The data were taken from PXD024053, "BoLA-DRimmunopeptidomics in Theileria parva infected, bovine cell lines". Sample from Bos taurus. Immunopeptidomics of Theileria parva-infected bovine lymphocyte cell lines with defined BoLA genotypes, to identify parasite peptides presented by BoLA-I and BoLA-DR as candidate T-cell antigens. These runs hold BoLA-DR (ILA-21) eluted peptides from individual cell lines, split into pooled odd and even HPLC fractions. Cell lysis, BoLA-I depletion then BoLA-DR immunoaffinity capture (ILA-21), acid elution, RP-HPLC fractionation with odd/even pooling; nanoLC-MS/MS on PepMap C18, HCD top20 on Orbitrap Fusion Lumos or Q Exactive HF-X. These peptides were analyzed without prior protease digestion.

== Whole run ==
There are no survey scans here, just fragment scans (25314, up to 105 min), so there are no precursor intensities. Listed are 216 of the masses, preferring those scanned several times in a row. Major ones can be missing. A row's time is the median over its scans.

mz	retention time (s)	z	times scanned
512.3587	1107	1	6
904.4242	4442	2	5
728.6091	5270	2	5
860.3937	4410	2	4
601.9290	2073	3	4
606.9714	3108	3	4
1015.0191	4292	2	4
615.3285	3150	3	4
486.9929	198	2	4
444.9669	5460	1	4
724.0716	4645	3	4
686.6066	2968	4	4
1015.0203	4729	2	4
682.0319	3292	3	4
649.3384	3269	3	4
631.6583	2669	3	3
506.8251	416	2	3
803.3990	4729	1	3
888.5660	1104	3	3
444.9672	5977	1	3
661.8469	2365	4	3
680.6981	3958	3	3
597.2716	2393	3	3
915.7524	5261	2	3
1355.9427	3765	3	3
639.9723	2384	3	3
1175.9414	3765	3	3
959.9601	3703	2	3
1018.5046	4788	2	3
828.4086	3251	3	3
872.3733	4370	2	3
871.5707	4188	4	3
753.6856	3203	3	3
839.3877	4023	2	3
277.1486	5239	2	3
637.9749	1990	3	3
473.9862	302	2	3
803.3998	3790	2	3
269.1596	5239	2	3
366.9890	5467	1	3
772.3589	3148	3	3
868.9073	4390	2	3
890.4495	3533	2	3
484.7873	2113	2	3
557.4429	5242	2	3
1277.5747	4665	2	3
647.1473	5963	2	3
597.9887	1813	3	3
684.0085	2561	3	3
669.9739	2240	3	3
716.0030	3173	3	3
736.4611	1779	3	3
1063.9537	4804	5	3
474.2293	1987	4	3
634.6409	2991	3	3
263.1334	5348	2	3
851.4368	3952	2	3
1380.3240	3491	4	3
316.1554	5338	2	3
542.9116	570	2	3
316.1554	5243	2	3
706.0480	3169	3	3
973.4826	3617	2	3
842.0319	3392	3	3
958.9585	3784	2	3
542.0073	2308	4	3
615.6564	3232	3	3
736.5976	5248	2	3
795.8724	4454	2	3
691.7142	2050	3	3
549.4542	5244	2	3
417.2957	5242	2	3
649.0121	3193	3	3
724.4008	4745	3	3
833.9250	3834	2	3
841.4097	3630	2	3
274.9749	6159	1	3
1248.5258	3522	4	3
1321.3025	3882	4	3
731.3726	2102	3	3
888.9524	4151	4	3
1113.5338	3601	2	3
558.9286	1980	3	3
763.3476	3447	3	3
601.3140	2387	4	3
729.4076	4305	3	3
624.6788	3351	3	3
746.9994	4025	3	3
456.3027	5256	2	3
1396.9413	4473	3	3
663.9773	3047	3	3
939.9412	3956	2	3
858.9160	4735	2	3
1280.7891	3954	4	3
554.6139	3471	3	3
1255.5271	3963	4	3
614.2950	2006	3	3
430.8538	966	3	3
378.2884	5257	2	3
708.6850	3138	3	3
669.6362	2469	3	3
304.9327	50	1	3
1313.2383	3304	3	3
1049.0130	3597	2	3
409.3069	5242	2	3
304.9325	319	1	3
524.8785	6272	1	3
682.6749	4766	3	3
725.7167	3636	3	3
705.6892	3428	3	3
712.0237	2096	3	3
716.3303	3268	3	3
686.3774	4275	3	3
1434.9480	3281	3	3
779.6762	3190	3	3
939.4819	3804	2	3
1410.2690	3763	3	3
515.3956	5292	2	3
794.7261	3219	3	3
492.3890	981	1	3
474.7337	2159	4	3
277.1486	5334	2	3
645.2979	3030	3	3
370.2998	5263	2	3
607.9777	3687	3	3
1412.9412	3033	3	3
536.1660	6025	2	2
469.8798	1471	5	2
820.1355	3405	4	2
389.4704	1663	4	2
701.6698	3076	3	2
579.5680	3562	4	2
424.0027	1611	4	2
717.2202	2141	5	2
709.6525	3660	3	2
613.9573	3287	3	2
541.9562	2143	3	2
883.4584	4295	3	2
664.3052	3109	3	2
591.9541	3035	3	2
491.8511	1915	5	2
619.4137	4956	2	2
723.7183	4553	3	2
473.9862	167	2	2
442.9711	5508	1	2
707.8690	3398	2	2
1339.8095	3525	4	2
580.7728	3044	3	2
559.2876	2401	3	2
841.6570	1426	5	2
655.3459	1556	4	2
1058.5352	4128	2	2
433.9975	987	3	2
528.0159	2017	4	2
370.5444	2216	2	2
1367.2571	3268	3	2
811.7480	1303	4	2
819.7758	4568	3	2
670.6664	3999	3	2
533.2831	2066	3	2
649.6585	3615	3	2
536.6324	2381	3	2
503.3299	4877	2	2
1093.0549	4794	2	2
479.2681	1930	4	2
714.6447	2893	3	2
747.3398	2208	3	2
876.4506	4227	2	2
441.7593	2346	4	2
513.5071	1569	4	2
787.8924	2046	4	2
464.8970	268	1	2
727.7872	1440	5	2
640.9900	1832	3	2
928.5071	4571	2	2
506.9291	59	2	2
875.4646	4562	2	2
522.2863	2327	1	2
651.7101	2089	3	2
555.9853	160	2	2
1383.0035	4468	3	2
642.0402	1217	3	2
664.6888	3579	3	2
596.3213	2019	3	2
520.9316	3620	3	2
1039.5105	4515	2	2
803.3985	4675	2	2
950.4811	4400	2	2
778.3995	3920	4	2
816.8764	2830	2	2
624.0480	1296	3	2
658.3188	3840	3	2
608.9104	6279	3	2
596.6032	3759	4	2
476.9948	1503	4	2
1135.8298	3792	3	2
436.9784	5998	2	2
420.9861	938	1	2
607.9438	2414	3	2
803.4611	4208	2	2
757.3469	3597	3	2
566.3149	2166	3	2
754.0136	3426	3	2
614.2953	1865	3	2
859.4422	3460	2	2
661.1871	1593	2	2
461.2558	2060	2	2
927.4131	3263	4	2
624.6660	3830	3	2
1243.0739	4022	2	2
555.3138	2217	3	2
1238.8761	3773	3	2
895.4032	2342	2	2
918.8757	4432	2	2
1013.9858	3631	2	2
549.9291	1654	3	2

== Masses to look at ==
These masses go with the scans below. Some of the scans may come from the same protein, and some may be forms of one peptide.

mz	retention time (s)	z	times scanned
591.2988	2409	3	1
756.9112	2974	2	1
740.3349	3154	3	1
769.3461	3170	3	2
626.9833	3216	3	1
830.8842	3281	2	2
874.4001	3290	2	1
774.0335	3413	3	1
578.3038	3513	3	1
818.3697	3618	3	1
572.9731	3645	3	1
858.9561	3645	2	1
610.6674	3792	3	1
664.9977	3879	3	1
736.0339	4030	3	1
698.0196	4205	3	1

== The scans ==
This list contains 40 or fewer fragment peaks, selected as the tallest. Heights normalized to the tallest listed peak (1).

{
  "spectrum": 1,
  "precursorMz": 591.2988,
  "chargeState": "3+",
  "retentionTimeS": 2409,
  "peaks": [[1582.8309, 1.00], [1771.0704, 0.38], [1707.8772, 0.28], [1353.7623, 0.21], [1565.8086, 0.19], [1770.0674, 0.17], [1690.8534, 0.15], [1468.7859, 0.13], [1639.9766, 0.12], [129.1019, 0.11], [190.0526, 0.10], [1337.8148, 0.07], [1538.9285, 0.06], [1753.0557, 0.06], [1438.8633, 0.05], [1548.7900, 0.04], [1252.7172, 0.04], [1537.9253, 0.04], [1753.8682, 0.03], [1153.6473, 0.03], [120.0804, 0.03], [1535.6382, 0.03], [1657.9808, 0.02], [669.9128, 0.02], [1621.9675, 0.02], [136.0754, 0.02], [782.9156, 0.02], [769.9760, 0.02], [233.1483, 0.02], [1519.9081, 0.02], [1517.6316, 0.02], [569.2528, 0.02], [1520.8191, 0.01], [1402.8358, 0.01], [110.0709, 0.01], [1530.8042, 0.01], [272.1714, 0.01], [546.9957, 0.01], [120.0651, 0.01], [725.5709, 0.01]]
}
Likeliest peptide: (+42.01)-M(+15.99)NDTVTIRTRKFMT
Estimated confidence: probable, 90%
Fragment matches:
m/z 1582.8309: y13
m/z 1353.7623: y11
m/z 1565.8086: y13-NH3
m/z 1468.7859: y12
m/z 190.0526: b1
m/z 1252.7172: y10
m/z 1153.6473: y9
m/z 120.0804: immonium F
m/z 782.9156: y13-H2O²⁺
m/z 120.0651: y1

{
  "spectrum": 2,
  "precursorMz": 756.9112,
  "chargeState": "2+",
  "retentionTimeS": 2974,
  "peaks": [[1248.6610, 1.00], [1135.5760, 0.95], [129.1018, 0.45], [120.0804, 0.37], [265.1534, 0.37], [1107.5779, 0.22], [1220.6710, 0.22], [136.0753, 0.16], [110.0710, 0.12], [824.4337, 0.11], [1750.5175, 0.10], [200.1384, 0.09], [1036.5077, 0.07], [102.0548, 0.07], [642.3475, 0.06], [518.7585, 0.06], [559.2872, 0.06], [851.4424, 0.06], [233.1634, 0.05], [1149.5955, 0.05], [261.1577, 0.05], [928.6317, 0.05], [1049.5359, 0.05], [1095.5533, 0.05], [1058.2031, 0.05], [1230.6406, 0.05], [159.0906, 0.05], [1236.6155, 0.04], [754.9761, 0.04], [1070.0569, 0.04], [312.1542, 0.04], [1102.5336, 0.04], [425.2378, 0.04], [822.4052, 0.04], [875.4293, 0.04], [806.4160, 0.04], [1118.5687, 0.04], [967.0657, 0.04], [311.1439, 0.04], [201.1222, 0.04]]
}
Likeliest peptide: AKMYKTTPDVIFV
Estimated confidence: probable, 85%
Fragment matches:
m/z 1248.6610: b11
m/z 1135.5760: b10
m/z 120.0804: immonium F
m/z 265.1534: y2
m/z 1107.5779: a10
m/z 1220.6710: a11
m/z 136.0753: immonium Y
m/z 824.4337: b7
m/z 200.1384: b2
m/z 1036.5077: b9
m/z 518.7585: b9²⁺
m/z 559.2872: b10-H2O²⁺
m/z 233.1634: int(IF-CO)
m/z 261.1577: int(IF)
m/z 1230.6406: b11-H2O
m/z 312.1542: int(PDV)
m/z 425.2378: int(PDVI)
m/z 806.4160: b7-H2O

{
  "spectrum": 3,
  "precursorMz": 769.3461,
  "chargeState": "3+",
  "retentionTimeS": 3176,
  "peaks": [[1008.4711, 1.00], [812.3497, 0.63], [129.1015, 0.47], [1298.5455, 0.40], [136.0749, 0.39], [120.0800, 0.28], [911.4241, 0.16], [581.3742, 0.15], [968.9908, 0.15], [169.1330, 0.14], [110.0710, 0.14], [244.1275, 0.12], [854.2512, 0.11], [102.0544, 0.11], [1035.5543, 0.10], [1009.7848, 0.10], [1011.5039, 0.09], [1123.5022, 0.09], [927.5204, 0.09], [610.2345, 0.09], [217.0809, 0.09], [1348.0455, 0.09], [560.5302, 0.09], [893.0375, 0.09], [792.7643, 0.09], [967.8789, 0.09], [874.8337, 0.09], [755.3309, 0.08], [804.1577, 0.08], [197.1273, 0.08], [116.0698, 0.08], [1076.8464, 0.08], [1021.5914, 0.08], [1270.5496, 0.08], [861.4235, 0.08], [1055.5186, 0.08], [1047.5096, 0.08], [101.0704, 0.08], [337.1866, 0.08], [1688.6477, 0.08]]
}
Likeliest peptide: DEEGKGAVYSFDPVGSYQRDS
Estimated confidence: probable, 90%
Fragment matches:
m/z 1008.4711: y9
m/z 812.3497: y7
m/z 1298.5455: b12
m/z 136.0749: immonium Y
m/z 120.0800: immonium F
m/z 911.4241: y8
m/z 169.1330: int(PV-CO)
m/z 244.1275: int(VGS)
m/z 102.0544: immonium E
m/z 1123.5022: y10
m/z 217.0809: a2
m/z 755.3309: y6
m/z 197.1273: int(PV)
m/z 1270.5496: y11
m/z 101.0704: immonium Q

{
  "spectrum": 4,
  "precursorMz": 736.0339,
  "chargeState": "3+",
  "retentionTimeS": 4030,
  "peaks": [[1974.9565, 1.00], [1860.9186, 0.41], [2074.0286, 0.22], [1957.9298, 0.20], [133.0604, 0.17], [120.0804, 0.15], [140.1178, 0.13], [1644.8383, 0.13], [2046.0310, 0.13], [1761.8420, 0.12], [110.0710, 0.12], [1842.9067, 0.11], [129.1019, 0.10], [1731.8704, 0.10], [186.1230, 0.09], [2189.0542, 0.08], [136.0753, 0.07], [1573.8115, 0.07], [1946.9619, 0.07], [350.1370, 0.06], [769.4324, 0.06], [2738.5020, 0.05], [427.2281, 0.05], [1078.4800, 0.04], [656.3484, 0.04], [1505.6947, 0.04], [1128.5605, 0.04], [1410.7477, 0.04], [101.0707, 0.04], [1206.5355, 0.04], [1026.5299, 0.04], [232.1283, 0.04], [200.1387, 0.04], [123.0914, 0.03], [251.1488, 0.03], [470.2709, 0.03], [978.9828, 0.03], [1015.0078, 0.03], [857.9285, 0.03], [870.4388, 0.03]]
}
Likeliest peptide: NVKQWLQEIDRYASENVN
Estimated confidence: secure, 99%
Fragment matches:
m/z 1974.9565: b16
m/z 1860.9186: b15
m/z 2074.0286: b17
m/z 1957.9298: b16-NH3
m/z 133.0604: y1
m/z 1644.8383: b13
m/z 2046.0310: a17
m/z 1842.9067: b15-H2O
m/z 1731.8704: b14
m/z 186.1230: a2
m/z 136.0753: immonium Y
m/z 1573.8115: b12
m/z 1946.9619: a16
m/z 769.4324: b6
m/z 656.3484: b5
m/z 1410.7477: b11
m/z 101.0707: immonium Q
m/z 1026.5299: b8
m/z 232.1283: y2
m/z 470.2709: b4
m/z 978.9828: b16-H2O²⁺
m/z 857.9285: b14-NH3²⁺

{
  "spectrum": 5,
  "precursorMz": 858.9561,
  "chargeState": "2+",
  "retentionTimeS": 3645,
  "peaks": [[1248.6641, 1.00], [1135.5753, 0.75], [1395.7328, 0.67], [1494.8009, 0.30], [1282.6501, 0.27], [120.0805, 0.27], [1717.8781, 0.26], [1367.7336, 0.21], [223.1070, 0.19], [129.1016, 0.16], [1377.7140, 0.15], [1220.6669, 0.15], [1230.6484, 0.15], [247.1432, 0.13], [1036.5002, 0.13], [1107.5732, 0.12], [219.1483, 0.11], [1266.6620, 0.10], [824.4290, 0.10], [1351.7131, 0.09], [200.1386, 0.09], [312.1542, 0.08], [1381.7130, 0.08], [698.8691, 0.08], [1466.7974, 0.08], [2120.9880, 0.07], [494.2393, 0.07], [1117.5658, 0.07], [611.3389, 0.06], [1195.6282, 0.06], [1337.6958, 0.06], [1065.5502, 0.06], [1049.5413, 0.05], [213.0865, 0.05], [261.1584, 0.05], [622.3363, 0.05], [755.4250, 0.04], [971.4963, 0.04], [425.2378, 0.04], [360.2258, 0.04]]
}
Against scan 2, this peptide measures about 204.09 Da heavier. The peaks in common include scan 2's b2, b7, b9, b10 and b11.
Likeliest peptide: AKMYKTTPDVIFVFG
Estimated confidence: secure, 98%
Fragment matches:
m/z 1248.6641: b11
m/z 1135.5753: b10
m/z 1395.7328: b12
m/z 1494.8009: b13
m/z 120.0805: immonium F
m/z 1367.7336: a12
m/z 223.1070: y2
m/z 1377.7140: b12-H2O
m/z 1220.6669: a11
m/z 1230.6484: b11-H2O
m/z 247.1432: int(FV)
m/z 1036.5002: b9
m/z 219.1483: int(FV-CO)
m/z 824.4290: b7
m/z 200.1386: b2
m/z 312.1542: int(PDV)
m/z 1466.7974: a13
m/z 494.2393: b4
m/z 1117.5658: b10-H2O
m/z 213.0865: int(PD)
m/z 261.1584: int(IF)
m/z 622.3363: b5
m/z 425.2378: int(PDVI)
m/z 360.2258: int(VIF)

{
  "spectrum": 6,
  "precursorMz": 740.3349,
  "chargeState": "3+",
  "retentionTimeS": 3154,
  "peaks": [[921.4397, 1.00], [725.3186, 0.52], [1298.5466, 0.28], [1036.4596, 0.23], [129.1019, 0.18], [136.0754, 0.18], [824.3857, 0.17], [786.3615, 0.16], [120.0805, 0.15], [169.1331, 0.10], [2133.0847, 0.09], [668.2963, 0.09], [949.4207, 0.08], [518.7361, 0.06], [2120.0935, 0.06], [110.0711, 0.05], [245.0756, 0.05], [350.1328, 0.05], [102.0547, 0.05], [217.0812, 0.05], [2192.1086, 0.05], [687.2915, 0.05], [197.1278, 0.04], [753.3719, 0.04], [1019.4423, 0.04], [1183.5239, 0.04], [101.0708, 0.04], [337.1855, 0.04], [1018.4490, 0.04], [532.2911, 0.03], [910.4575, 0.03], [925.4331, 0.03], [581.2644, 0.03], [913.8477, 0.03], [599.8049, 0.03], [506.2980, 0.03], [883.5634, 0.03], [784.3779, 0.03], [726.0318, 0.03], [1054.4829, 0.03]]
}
Relative to scan 3, the neutral mass is about 87.03 Da lighter. Shared peaks include that scan's b12. Shifted by that mass: that scan's y6 to 668.2963 (y5 here), y7 to 725.3186 (y6 here), y8 to 824.3857 (y7 here), y9 to 921.4397 (y8 here).
Likeliest peptide: DEEGKGAVYSFDPVGSYQRD
Estimated confidence: secure, 99%
Fragment matches:
m/z 921.4397: y8
m/z 725.3186: y6
m/z 1298.5466: b12
m/z 1036.4596: b10
m/z 136.0754: immonium Y
m/z 824.3857: y7
m/z 786.3615: b8
m/z 120.0805: immonium F
m/z 169.1331: int(PV-CO)
m/z 668.2963: y5
m/z 949.4207: b9
m/z 518.7361: b10²⁺
m/z 245.0756: b2
m/z 350.1328: int(SFD)
m/z 102.0547: immonium E
m/z 217.0812: a2
m/z 687.2915: b7
m/z 197.1278: int(PV)
m/z 1183.5239: b11
m/z 101.0708: immonium Q
m/z 1018.4490: b10-H2O
m/z 581.2644: y4

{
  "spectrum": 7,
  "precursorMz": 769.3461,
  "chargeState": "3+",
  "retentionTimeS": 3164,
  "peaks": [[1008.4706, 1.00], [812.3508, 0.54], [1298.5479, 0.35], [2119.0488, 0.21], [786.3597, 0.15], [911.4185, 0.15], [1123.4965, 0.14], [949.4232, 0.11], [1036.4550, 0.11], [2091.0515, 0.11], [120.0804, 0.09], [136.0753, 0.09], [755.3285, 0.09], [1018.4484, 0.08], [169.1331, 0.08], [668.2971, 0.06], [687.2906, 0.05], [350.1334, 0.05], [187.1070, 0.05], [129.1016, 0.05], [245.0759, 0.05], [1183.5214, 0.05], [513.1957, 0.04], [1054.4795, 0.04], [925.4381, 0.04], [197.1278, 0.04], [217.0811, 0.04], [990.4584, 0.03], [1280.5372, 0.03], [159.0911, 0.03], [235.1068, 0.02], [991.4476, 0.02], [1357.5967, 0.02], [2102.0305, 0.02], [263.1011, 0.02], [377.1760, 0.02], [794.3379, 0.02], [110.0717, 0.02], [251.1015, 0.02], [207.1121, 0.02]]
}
The same precursor as scan 3 and at about the same time. Shared peaks include that scan's b12, y6, y7, y8, y9 and y10.
Likeliest peptide: DEEGKGAVYSFDPVGSYQRDS
Estimated confidence: secure, 99%
Fragment matches:
m/z 1008.4706: y9
m/z 812.3508: y7
m/z 1298.5479: b12
m/z 786.3597: b8
m/z 911.4185: y8
m/z 1123.4965: y10
m/z 949.4232: b9
m/z 1036.4550: b10
m/z 120.0804: immonium F
m/z 136.0753: immonium Y
m/z 755.3285: y6
m/z 1018.4484: b10-H2O
m/z 169.1331: int(PV-CO)
m/z 668.2971: y5
m/z 687.2906: b7
m/z 350.1334: int(SFD)
m/z 245.0759: b2
m/z 1183.5214: b11
m/z 513.1957: int(YSFD)
m/z 197.1278: int(PV)
m/z 217.0811: a2
m/z 990.4584: y9-H2O
m/z 1280.5372: b12-H2O
m/z 235.1068: int(SF)
m/z 991.4476: y9-NH3
m/z 1357.5967: y12
m/z 263.1011: int(FD)
m/z 377.1760: y3
m/z 794.3379: y7-H2O
m/z 251.1015: int(YS)
m/z 207.1121: int(SF-CO)

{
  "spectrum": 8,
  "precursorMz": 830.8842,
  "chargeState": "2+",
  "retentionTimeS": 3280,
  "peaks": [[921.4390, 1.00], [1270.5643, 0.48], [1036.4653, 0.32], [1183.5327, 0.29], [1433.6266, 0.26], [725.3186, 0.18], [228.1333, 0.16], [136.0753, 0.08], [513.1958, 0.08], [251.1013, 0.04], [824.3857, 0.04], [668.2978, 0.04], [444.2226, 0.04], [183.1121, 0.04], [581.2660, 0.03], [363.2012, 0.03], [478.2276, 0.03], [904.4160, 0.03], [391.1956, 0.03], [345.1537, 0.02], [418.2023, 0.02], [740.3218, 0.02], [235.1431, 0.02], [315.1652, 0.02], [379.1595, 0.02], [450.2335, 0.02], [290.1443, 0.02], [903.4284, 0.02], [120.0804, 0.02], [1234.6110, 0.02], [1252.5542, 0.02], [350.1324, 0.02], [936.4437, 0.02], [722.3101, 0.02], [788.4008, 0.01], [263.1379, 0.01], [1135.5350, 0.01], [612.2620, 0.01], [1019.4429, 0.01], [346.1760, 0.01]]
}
Against scan 6, the neutral mass is about 558.23 Da lighter. Recurring here: scan 6's y4, y5, y6, y7 and y8. Shifted by that mass: that scan's b8 to 228.1333 (b3 here), b9 to 391.1956 (b4 here), b10 to 478.2276 (b5 here), b12 to 740.3218 (b7 here).
Likeliest peptide: GAVYSFDPVGSYQRD
Estimated confidence: secure, 99%
Fragment matches:
m/z 921.4390: y8
m/z 1270.5643: y11
m/z 1036.4653: y9
m/z 1183.5327: y10
m/z 1433.6266: y12
m/z 725.3186: y6
m/z 228.1333: b3
m/z 136.0753: immonium Y
m/z 513.1958: int(YSFD)
m/z 251.1013: int(YS)
m/z 824.3857: y7
m/z 668.2978: y5
m/z 581.2660: y4
m/z 363.2012: a4
m/z 478.2276: b5
m/z 904.4160: y8-NH3
m/z 391.1956: b4
m/z 418.2023: y3
m/z 740.3218: b7
m/z 235.1431: int(VY-CO)
m/z 379.1595: int(SYQ)
m/z 450.2335: a5
m/z 290.1443: y2
m/z 903.4284: y8-H2O
m/z 120.0804: immonium F
m/z 1252.5542: y11-H2O
m/z 350.1324: int(SFD)
m/z 936.4437: b9
m/z 722.3101: b7-H2O
m/z 263.1379: int(VY)
m/z 1019.4429: y9-NH3

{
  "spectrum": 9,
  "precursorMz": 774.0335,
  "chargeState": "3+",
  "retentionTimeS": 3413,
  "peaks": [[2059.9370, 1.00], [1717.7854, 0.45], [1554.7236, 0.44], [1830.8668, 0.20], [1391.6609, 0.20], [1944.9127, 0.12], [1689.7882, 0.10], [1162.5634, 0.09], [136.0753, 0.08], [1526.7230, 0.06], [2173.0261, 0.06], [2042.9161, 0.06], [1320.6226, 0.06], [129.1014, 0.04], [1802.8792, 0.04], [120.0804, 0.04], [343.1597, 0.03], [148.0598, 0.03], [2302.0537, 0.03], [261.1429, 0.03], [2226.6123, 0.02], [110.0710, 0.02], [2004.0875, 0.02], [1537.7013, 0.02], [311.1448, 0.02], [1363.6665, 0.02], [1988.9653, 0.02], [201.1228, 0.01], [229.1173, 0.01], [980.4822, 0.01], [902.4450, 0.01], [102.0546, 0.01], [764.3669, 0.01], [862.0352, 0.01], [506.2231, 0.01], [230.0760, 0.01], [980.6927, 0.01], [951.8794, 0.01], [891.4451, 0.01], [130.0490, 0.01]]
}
Likeliest peptide: RSREYQLNDSAAYYLNDLE
Estimated confidence: secure, 99%
Fragment matches:
m/z 2059.9370: b17
m/z 1717.7854: b14
m/z 1554.7236: b13
m/z 1830.8668: b15
m/z 1391.6609: b12
m/z 1944.9127: b16
m/z 1689.7882: a14
m/z 1162.5634: b9
m/z 136.0753: immonium Y
m/z 1526.7230: a13
m/z 2173.0261: b18
m/z 2042.9161: b17-NH3
m/z 1320.6226: b11
m/z 1802.8792: a15
m/z 343.1597: int(LND)
m/z 148.0598: y1
m/z 261.1429: y2
m/z 1537.7013: b13-NH3
m/z 1363.6665: a12
m/z 201.1228: int(DL-CO)
m/z 229.1173: int(DL)
m/z 102.0546: immonium E
m/z 506.2231: int(YLND)
m/z 230.0760: int(ND)
m/z 130.0490: y1-H2O

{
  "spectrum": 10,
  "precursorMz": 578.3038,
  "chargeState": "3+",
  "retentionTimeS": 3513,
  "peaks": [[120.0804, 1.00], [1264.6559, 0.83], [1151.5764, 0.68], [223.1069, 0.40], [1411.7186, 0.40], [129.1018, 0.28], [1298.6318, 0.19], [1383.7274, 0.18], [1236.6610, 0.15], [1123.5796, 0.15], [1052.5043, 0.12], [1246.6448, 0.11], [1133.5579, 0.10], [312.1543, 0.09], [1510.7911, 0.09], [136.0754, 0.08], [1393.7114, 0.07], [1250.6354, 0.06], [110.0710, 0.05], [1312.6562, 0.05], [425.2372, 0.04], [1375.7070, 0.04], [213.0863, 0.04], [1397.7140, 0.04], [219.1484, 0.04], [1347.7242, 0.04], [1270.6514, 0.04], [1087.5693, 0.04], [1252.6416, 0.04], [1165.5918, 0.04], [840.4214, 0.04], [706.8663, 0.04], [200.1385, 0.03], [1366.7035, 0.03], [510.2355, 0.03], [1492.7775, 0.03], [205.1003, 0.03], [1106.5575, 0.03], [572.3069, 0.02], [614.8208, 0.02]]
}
Relative to scan 5, the neutral mass is about 15.99 Da heavier. The peaks in common include scan 5's b2 and y2. Moved by the same mass: scan 5's b4 to 510.2355, b7 to 840.4214, b9 to 1052.5043, b10 to 1151.5764, b11 to 1264.6559.
Likeliest peptide: AKM(+15.99)YKTTPDVIFVFG
Estimated confidence: secure, 98%
Fragment matches:
m/z 120.0804: immonium F
m/z 1264.6559: b11
m/z 1151.5764: b10
m/z 223.1069: y2
m/z 1411.7186: b12
m/z 1383.7274: a12
m/z 1236.6610: a11
m/z 1123.5796: a10
m/z 1052.5043: b9
m/z 1246.6448: b11-H2O
m/z 1133.5579: b10-H2O
m/z 312.1543: int(PDV)
m/z 1510.7911: b13
m/z 136.0754: immonium Y
m/z 1393.7114: b12-H2O
m/z 425.2372: int(PDVI)
m/z 213.0863: int(PD)
m/z 1347.7242: b12-CH4SO
m/z 1087.5693: b10-CH4SO
m/z 840.4214: b7
m/z 200.1385: b2
m/z 510.2355: b4
m/z 1492.7775: b13-H2O
m/z 572.3069: int(PDVIF)

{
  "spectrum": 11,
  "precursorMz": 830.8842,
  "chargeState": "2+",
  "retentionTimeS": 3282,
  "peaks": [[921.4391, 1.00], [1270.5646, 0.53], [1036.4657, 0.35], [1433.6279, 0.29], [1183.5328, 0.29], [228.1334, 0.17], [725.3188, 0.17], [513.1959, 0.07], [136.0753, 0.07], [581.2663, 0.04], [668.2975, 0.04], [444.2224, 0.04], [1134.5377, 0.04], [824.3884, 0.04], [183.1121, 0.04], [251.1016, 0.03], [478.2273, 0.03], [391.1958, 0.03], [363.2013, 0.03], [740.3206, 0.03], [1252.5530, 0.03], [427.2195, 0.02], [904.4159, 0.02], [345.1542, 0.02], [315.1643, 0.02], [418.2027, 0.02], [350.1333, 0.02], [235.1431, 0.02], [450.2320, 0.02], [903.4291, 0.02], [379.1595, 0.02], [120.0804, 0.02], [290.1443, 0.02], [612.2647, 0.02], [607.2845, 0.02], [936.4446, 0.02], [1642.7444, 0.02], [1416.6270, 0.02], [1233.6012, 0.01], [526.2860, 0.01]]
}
The same precursor as scan 8 and at about the same time. Shared peaks include scan 8's y5, y6, y7, y8, y9, y10, y11 and y12.
Likeliest peptide: GAVYSFDPVGSYQRD
Estimated confidence: secure, 99%
Fragment matches:
m/z 921.4391: y8
m/z 1270.5646: y11
m/z 1036.4657: y9
m/z 1433.6279: y12
m/z 1183.5328: y10
m/z 228.1334: b3
m/z 725.3188: y6
m/z 513.1959: int(YSFD)
m/z 136.0753: immonium Y
m/z 581.2663: y4
m/z 668.2975: y5
m/z 824.3884: y7
m/z 251.1016: int(YS)
m/z 478.2273: b5
m/z 391.1958: b4
m/z 363.2013: a4
m/z 740.3206: b7
m/z 1252.5530: y11-H2O
m/z 904.4159: y8-NH3
m/z 418.2027: y3
m/z 350.1333: int(SFD)
m/z 450.2320: a5
m/z 903.4291: y8-H2O
m/z 379.1595: int(SYQ)
m/z 120.0804: immonium F
m/z 290.1443: y2
m/z 607.2845: b6-H2O
m/z 936.4446: b9

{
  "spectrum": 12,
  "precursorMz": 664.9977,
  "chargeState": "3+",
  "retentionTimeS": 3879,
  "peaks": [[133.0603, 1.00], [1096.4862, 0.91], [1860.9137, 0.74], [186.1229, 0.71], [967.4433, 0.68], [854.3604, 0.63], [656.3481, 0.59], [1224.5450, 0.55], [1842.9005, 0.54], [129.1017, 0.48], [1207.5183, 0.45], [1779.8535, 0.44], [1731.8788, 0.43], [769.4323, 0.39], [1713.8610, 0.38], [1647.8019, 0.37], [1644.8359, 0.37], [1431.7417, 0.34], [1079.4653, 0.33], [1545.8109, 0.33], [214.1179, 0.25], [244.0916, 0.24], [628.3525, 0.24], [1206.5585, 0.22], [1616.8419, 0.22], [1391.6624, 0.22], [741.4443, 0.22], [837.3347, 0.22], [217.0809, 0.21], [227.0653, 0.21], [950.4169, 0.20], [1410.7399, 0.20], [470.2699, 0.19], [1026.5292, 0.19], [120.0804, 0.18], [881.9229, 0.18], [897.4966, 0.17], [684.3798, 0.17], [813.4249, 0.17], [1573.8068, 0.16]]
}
Relative to scan 4, the neutral mass is about 213.11 Da lighter. Shared peaks include scan 4's b6, b8, b11, b12, b13, b14, b15 and y1.
Likeliest peptide: NVKQWLQEIDRYASEN
Estimated confidence: secure, 99%
Fragment matches:
m/z 133.0603: y1
m/z 1096.4862: y9
m/z 1860.9137: b15
m/z 186.1229: a2
m/z 967.4433: y8
m/z 854.3604: y7
m/z 656.3481: b5
m/z 1224.5450: y10
m/z 1842.9005: b15-H2O
m/z 1207.5183: y10-NH3
m/z 1779.8535: y14
m/z 1731.8788: b14
m/z 769.4323: b6
m/z 1713.8610: b14-H2O
m/z 1644.8359: b13
m/z 1079.4653: y9-NH3
m/z 1545.8109: a12
m/z 214.1179: b2
m/z 244.0916: y2-H2O
m/z 628.3525: a5
m/z 1616.8419: a13
m/z 837.3347: y7-NH3
m/z 217.0809: int(SE)
m/z 950.4169: y8-NH3
m/z 1410.7399: b11
m/z 470.2699: b4
m/z 1026.5292: b8
m/z 881.9229: y14-NH3²⁺
m/z 897.4966: b7
m/z 1573.8068: b12

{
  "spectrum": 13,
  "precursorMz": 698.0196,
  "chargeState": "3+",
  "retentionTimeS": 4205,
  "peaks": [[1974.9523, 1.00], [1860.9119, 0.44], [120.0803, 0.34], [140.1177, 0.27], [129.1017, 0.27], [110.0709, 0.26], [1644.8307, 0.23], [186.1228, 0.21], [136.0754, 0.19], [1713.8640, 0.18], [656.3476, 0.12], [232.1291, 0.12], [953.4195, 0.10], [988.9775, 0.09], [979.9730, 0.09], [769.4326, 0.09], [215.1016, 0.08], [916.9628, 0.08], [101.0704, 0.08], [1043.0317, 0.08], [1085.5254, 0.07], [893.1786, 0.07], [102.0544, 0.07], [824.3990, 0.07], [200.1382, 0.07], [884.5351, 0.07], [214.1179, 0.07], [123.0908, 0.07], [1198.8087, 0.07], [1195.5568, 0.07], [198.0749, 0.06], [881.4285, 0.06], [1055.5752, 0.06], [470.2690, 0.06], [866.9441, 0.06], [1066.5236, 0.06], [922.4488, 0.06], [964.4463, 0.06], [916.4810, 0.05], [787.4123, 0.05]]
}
Compared with scan 12, this peptide measures about 99.07 Da heavier. Recurring here: that scan's b2, b4, b5, b6, b13 and b15. Moved by the same mass: that scan's y1 to 232.1291 (y2 here), y7 to 953.4195 (y8 here), y8 to 1066.5236 (y9 here), y9 to 1195.5568 (y10 here).
Likeliest peptide: NVKQWLQEIDRYASENV
Estimated confidence: secure, 99%
Fragment matches:
m/z 1974.9523: b16
m/z 1860.9119: b15
m/z 1644.8307: b13
m/z 186.1228: a2
m/z 136.0754: immonium Y
m/z 1713.8640: b14-H2O
m/z 656.3476: b5
m/z 232.1291: y2
m/z 953.4195: y8
m/z 769.4326: b6
m/z 215.1016: y2-NH3
m/z 101.0704: immonium Q
m/z 102.0544: immonium E
m/z 214.1179: b2
m/z 1195.5568: y10
m/z 470.2690: b4
m/z 1066.5236: y9
m/z 922.4488: b15-NH3²⁺
m/z 787.4123: b12²⁺

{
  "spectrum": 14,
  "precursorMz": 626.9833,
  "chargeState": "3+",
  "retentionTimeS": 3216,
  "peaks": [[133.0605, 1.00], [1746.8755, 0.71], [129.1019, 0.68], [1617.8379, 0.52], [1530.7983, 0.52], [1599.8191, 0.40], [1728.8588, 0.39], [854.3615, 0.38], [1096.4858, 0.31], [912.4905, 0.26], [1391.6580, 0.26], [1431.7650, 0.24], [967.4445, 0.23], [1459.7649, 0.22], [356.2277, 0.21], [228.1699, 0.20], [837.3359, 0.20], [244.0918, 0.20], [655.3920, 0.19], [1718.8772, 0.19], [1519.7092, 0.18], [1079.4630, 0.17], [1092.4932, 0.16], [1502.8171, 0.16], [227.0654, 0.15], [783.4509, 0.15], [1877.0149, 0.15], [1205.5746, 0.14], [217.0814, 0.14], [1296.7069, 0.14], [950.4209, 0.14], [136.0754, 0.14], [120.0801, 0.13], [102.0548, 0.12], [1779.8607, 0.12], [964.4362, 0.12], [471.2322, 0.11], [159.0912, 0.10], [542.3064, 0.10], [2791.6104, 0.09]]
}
Against scan 12, the neutral mass is about 114.04 Da lighter. The peaks in common include scan 12's y1, y7, y8, y9 and y14. Moved by the same mass: scan 12's b4 to 356.2277 (b3 here), b5 to 542.3064 (b4 here), b6 to 655.3920 (b5 here), b7 to 783.4509 (b6 here), b8 to 912.4905 (b7 here).
Likeliest peptide: VKQWLQEIDRYASEN
Estimated confidence: secure, 99%
Fragment matches:
m/z 133.0605: y1
m/z 1746.8755: b14
m/z 1617.8379: b13
m/z 1530.7983: b12
m/z 1599.8191: b13-H2O
m/z 1728.8588: b14-H2O
m/z 854.3615: y7
m/z 1096.4858: y9
m/z 912.4905: b7
m/z 1431.7650: a11
m/z 967.4445: y8
m/z 1459.7649: b11
m/z 356.2277: b3
m/z 228.1699: b2
m/z 837.3359: y7-NH3
m/z 244.0918: y2-H2O
m/z 655.3920: b5
m/z 1718.8772: a14
m/z 1079.4630: y9-NH3
m/z 783.4509: b6
m/z 217.0814: int(SE)
m/z 1296.7069: b10
m/z 950.4209: y8-NH3
m/z 136.0754: immonium Y
m/z 102.0548: immonium E
m/z 1779.8607: y14
m/z 159.0912: immonium W
m/z 542.3064: b4

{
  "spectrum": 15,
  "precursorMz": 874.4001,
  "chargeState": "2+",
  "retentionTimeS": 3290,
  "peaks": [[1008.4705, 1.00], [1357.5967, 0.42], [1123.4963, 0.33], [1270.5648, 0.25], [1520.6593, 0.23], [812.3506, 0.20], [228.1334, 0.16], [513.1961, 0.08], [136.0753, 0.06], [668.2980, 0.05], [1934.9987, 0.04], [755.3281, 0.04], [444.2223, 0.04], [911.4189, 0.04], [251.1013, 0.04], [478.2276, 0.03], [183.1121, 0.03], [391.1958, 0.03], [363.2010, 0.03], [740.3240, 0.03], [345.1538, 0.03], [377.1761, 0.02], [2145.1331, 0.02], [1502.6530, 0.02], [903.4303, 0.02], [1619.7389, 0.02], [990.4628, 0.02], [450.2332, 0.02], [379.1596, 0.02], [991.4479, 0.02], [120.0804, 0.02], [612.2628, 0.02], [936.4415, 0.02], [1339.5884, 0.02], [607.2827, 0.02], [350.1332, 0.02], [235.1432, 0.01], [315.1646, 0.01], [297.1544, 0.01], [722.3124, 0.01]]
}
Relative to scan 8, the neutral mass is about 87.03 Da heavier. Recurring here: scan 8's b3, b4, b5, b7 and b9. Shifted by that mass: scan 8's y2 to 377.1761 (y3 here), y4 to 668.2980 (y5 here), y5 to 755.3281 (y6 here), y6 to 812.3506 (y7 here), y7 to 911.4189 (y8 here).
Likeliest peptide: GAVYSFDPVGSYQRDS
Estimated confidence: secure, 99%
Fragment matches:
m/z 1008.4705: y9
m/z 1357.5967: y12
m/z 1123.4963: y10
m/z 1270.5648: y11
m/z 1520.6593: y13
m/z 812.3506: y7
m/z 228.1334: b3
m/z 513.1961: int(YSFD)
m/z 136.0753: immonium Y
m/z 668.2980: y5
m/z 755.3281: y6
m/z 911.4189: y8
m/z 251.1013: int(YS)
m/z 478.2276: b5
m/z 391.1958: b4
m/z 363.2010: a4
m/z 740.3240: b7
m/z 377.1761: y3
m/z 1502.6530: y13-H2O
m/z 1619.7389: y14
m/z 990.4628: y9-H2O
m/z 450.2332: a5
m/z 379.1596: int(SYQ)
m/z 991.4479: y9-NH3
m/z 120.0804: immonium F
m/z 936.4415: b9
m/z 1339.5884: y12-H2O
m/z 607.2827: b6-H2O
m/z 350.1332: int(SFD)
m/z 722.3124: b7-H2O

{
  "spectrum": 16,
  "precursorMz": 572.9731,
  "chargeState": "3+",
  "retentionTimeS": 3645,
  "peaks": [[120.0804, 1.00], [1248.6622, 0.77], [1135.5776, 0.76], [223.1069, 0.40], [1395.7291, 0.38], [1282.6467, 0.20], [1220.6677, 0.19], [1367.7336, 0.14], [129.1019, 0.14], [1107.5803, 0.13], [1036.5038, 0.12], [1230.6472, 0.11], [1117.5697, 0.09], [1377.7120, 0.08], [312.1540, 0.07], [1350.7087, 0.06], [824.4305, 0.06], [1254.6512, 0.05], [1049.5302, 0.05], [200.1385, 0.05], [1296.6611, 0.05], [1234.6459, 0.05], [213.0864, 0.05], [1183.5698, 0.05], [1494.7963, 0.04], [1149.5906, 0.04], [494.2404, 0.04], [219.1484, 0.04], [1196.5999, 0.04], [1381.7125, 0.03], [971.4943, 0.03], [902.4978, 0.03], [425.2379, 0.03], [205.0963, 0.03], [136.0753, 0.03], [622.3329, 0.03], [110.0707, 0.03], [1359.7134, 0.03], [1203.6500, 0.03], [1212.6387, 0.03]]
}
The same neutral mass as scan 5, at another charge and at about the same time. The peaks in common include that scan's b5, b7, b9, b10, b11, b12, b13 and y2.
Likeliest peptide: AKMYKTTPDVIFVFG
Estimated confidence: secure, 98%
Fragment matches:
m/z 120.0804: immonium F
m/z 1248.6622: b11
m/z 1135.5776: b10
m/z 223.1069: y2
m/z 1395.7291: b12
m/z 1220.6677: a11
m/z 1367.7336: a12
m/z 1107.5803: a10
m/z 1036.5038: b9
m/z 1230.6472: b11-H2O
m/z 1117.5697: b10-H2O
m/z 1377.7120: b12-H2O
m/z 312.1540: int(PDV)
m/z 824.4305: b7
m/z 200.1385: b2
m/z 213.0864: int(PD)
m/z 1494.7963: b13
m/z 494.2404: b4
m/z 425.2379: int(PDVI)
m/z 205.0963: y2-H2O
m/z 136.0753: immonium Y
m/z 622.3329: b5

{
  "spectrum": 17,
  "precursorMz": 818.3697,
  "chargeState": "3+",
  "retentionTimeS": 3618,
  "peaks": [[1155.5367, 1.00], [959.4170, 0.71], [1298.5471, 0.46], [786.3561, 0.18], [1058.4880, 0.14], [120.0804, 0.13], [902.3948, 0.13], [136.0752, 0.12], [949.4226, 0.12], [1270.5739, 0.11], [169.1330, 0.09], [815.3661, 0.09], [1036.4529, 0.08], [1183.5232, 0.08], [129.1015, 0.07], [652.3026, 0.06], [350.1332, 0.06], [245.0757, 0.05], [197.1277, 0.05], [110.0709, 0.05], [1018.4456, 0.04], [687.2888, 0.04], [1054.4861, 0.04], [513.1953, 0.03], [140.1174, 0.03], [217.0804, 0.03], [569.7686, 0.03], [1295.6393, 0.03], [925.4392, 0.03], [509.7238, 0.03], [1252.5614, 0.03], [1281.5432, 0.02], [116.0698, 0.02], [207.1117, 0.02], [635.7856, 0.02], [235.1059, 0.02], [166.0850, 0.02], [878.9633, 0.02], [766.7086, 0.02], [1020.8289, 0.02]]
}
Against scan 3, this peptide measures about 147.07 Da heavier. The peaks in common include scan 3's b12. Shifted by that mass: that scan's y6 to 902.3948 (y7 here), y7 to 959.4170 (y8 here), y8 to 1058.4880 (y9 here), y9 to 1155.5367 (y10 here), y10 to 1270.5739 (y11 here).
Likeliest peptide: DEEGKGAVYSFDPVGSYQRDSF
Estimated confidence: secure, 99%
Fragment matches:
m/z 1155.5367: y10
m/z 959.4170: y8
m/z 1298.5471: b12
m/z 786.3561: b8
m/z 1058.4880: y9
m/z 120.0804: immonium F
m/z 902.3948: y7
m/z 136.0752: immonium Y
m/z 949.4226: b9
m/z 1270.5739: y11
m/z 169.1330: int(PV-CO)
m/z 815.3661: y6
m/z 1036.4529: b10
m/z 1183.5232: b11
m/z 652.3026: y5
m/z 350.1332: y3-H2O
m/z 245.0757: b2
m/z 197.1277: int(PV)
m/z 1018.4456: b10-H2O
m/z 687.2888: b7
m/z 513.1953: int(YSFD)
m/z 217.0804: a2
m/z 509.7238: b10-H2O²⁺
m/z 1252.5614: y11-H2O
m/z 635.7856: y11²⁺
m/z 235.1059: y2-H2O
m/z 166.0850: y1

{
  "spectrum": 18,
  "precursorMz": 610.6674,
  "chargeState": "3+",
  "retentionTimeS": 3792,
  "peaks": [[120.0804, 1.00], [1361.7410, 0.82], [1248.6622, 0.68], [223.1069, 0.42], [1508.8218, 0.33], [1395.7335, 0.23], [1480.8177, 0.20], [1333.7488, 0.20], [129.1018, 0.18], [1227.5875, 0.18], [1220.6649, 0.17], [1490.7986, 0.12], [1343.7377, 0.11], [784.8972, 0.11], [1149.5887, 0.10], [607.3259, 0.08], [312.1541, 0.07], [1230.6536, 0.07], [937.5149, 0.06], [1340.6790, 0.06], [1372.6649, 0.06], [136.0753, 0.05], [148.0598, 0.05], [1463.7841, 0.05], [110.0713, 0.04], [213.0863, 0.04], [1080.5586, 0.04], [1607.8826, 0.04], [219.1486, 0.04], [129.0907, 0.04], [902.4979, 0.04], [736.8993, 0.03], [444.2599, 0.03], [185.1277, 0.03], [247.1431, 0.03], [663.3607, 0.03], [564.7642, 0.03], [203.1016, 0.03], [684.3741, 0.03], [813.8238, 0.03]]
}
Against scan 5, this peptide measures about 113.08 Da heavier. Shared peaks include scan 5's y2. Moved by the same mass: scan 5's b4 to 607.3259 (b5 here), b7 to 937.5149 (b8 here), b9 to 1149.5887 (b10 here), b10 to 1248.6622 (b11 here), b11 to 1361.7410 (b12 here).
Likeliest peptide: LAKMYKTTPDVIFVFG
Estimated confidence: secure, 99%
Fragment matches:
m/z 120.0804: immonium F
m/z 1361.7410: b12
m/z 1248.6622: b11
m/z 223.1069: y2
m/z 1508.8218: b13
m/z 1480.8177: a13
m/z 1333.7488: a12
m/z 1220.6649: a11
m/z 1490.7986: b13-H2O
m/z 1343.7377: b12-H2O
m/z 1149.5887: b10
m/z 607.3259: b5
m/z 312.1541: int(PDV)
m/z 1230.6536: b11-H2O
m/z 937.5149: b8
m/z 136.0753: immonium Y
m/z 213.0863: int(PD)
m/z 1607.8826: b14
m/z 219.1486: int(FV-CO)
m/z 444.2599: b4
m/z 185.1277: b2
m/z 247.1431: int(FV)
m/z 203.1016: int(TT)

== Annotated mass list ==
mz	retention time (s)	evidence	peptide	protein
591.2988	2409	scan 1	(+42.01)-M(+15.99)NDTVTIRTRKFMT	RPS24
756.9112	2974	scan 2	AKMYKTTPDVIFV	RPS24
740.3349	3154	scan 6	DEEGKGAVYSFDPVGSYQRD	PSMB1
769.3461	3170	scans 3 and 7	DEEGKGAVYSFDPVGSYQRDS	PSMB1
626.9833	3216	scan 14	VKQWLQEIDRYASEN	RAB1B
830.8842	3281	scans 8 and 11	GAVYSFDPVGSYQRD	PSMB1
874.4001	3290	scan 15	GAVYSFDPVGSYQRDS	PSMB1
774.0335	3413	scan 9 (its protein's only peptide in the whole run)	RSREYQLNDSAAYYLNDLE	GNAI2 (rests on one peptide)
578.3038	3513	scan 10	AKM(+15.99)YKTTPDVIFVFG	RPS24
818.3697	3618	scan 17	DEEGKGAVYSFDPVGSYQRDSF	PSMB1
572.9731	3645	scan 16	AKMYKTTPDVIFVFG	RPS24
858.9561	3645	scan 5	AKMYKTTPDVIFVFG	RPS24
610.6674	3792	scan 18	LAKMYKTTPDVIFVFG	RPS24
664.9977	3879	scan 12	NVKQWLQEIDRYASEN	RAB1B
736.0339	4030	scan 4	NVKQWLQEIDRYASENVN	RAB1B
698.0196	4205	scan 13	NVKQWLQEIDRYASENV	RAB1B

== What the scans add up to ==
- Scans 1, 2, 5, 10, 16 and 18: 4 peptides of Small ribosomal subunit protein eS24 (RPS24, Q56JU9). These scans cover residues 1-14 and 44-59 of its 131 residues.
- Scans 3, 6, 7, 8, 11, 15 and 17: 5 peptides of Proteasome subunit beta type-1 (PSMB1, Q2TBX6). These scans cover residues 142-163 of its 241 residues.
- Scans 4, 12, 13 and 14: 4 peptides of Ras-related protein Rab-1B (RAB1B, Q2HJH2). These scans cover residues 98-115 of its 201 residues.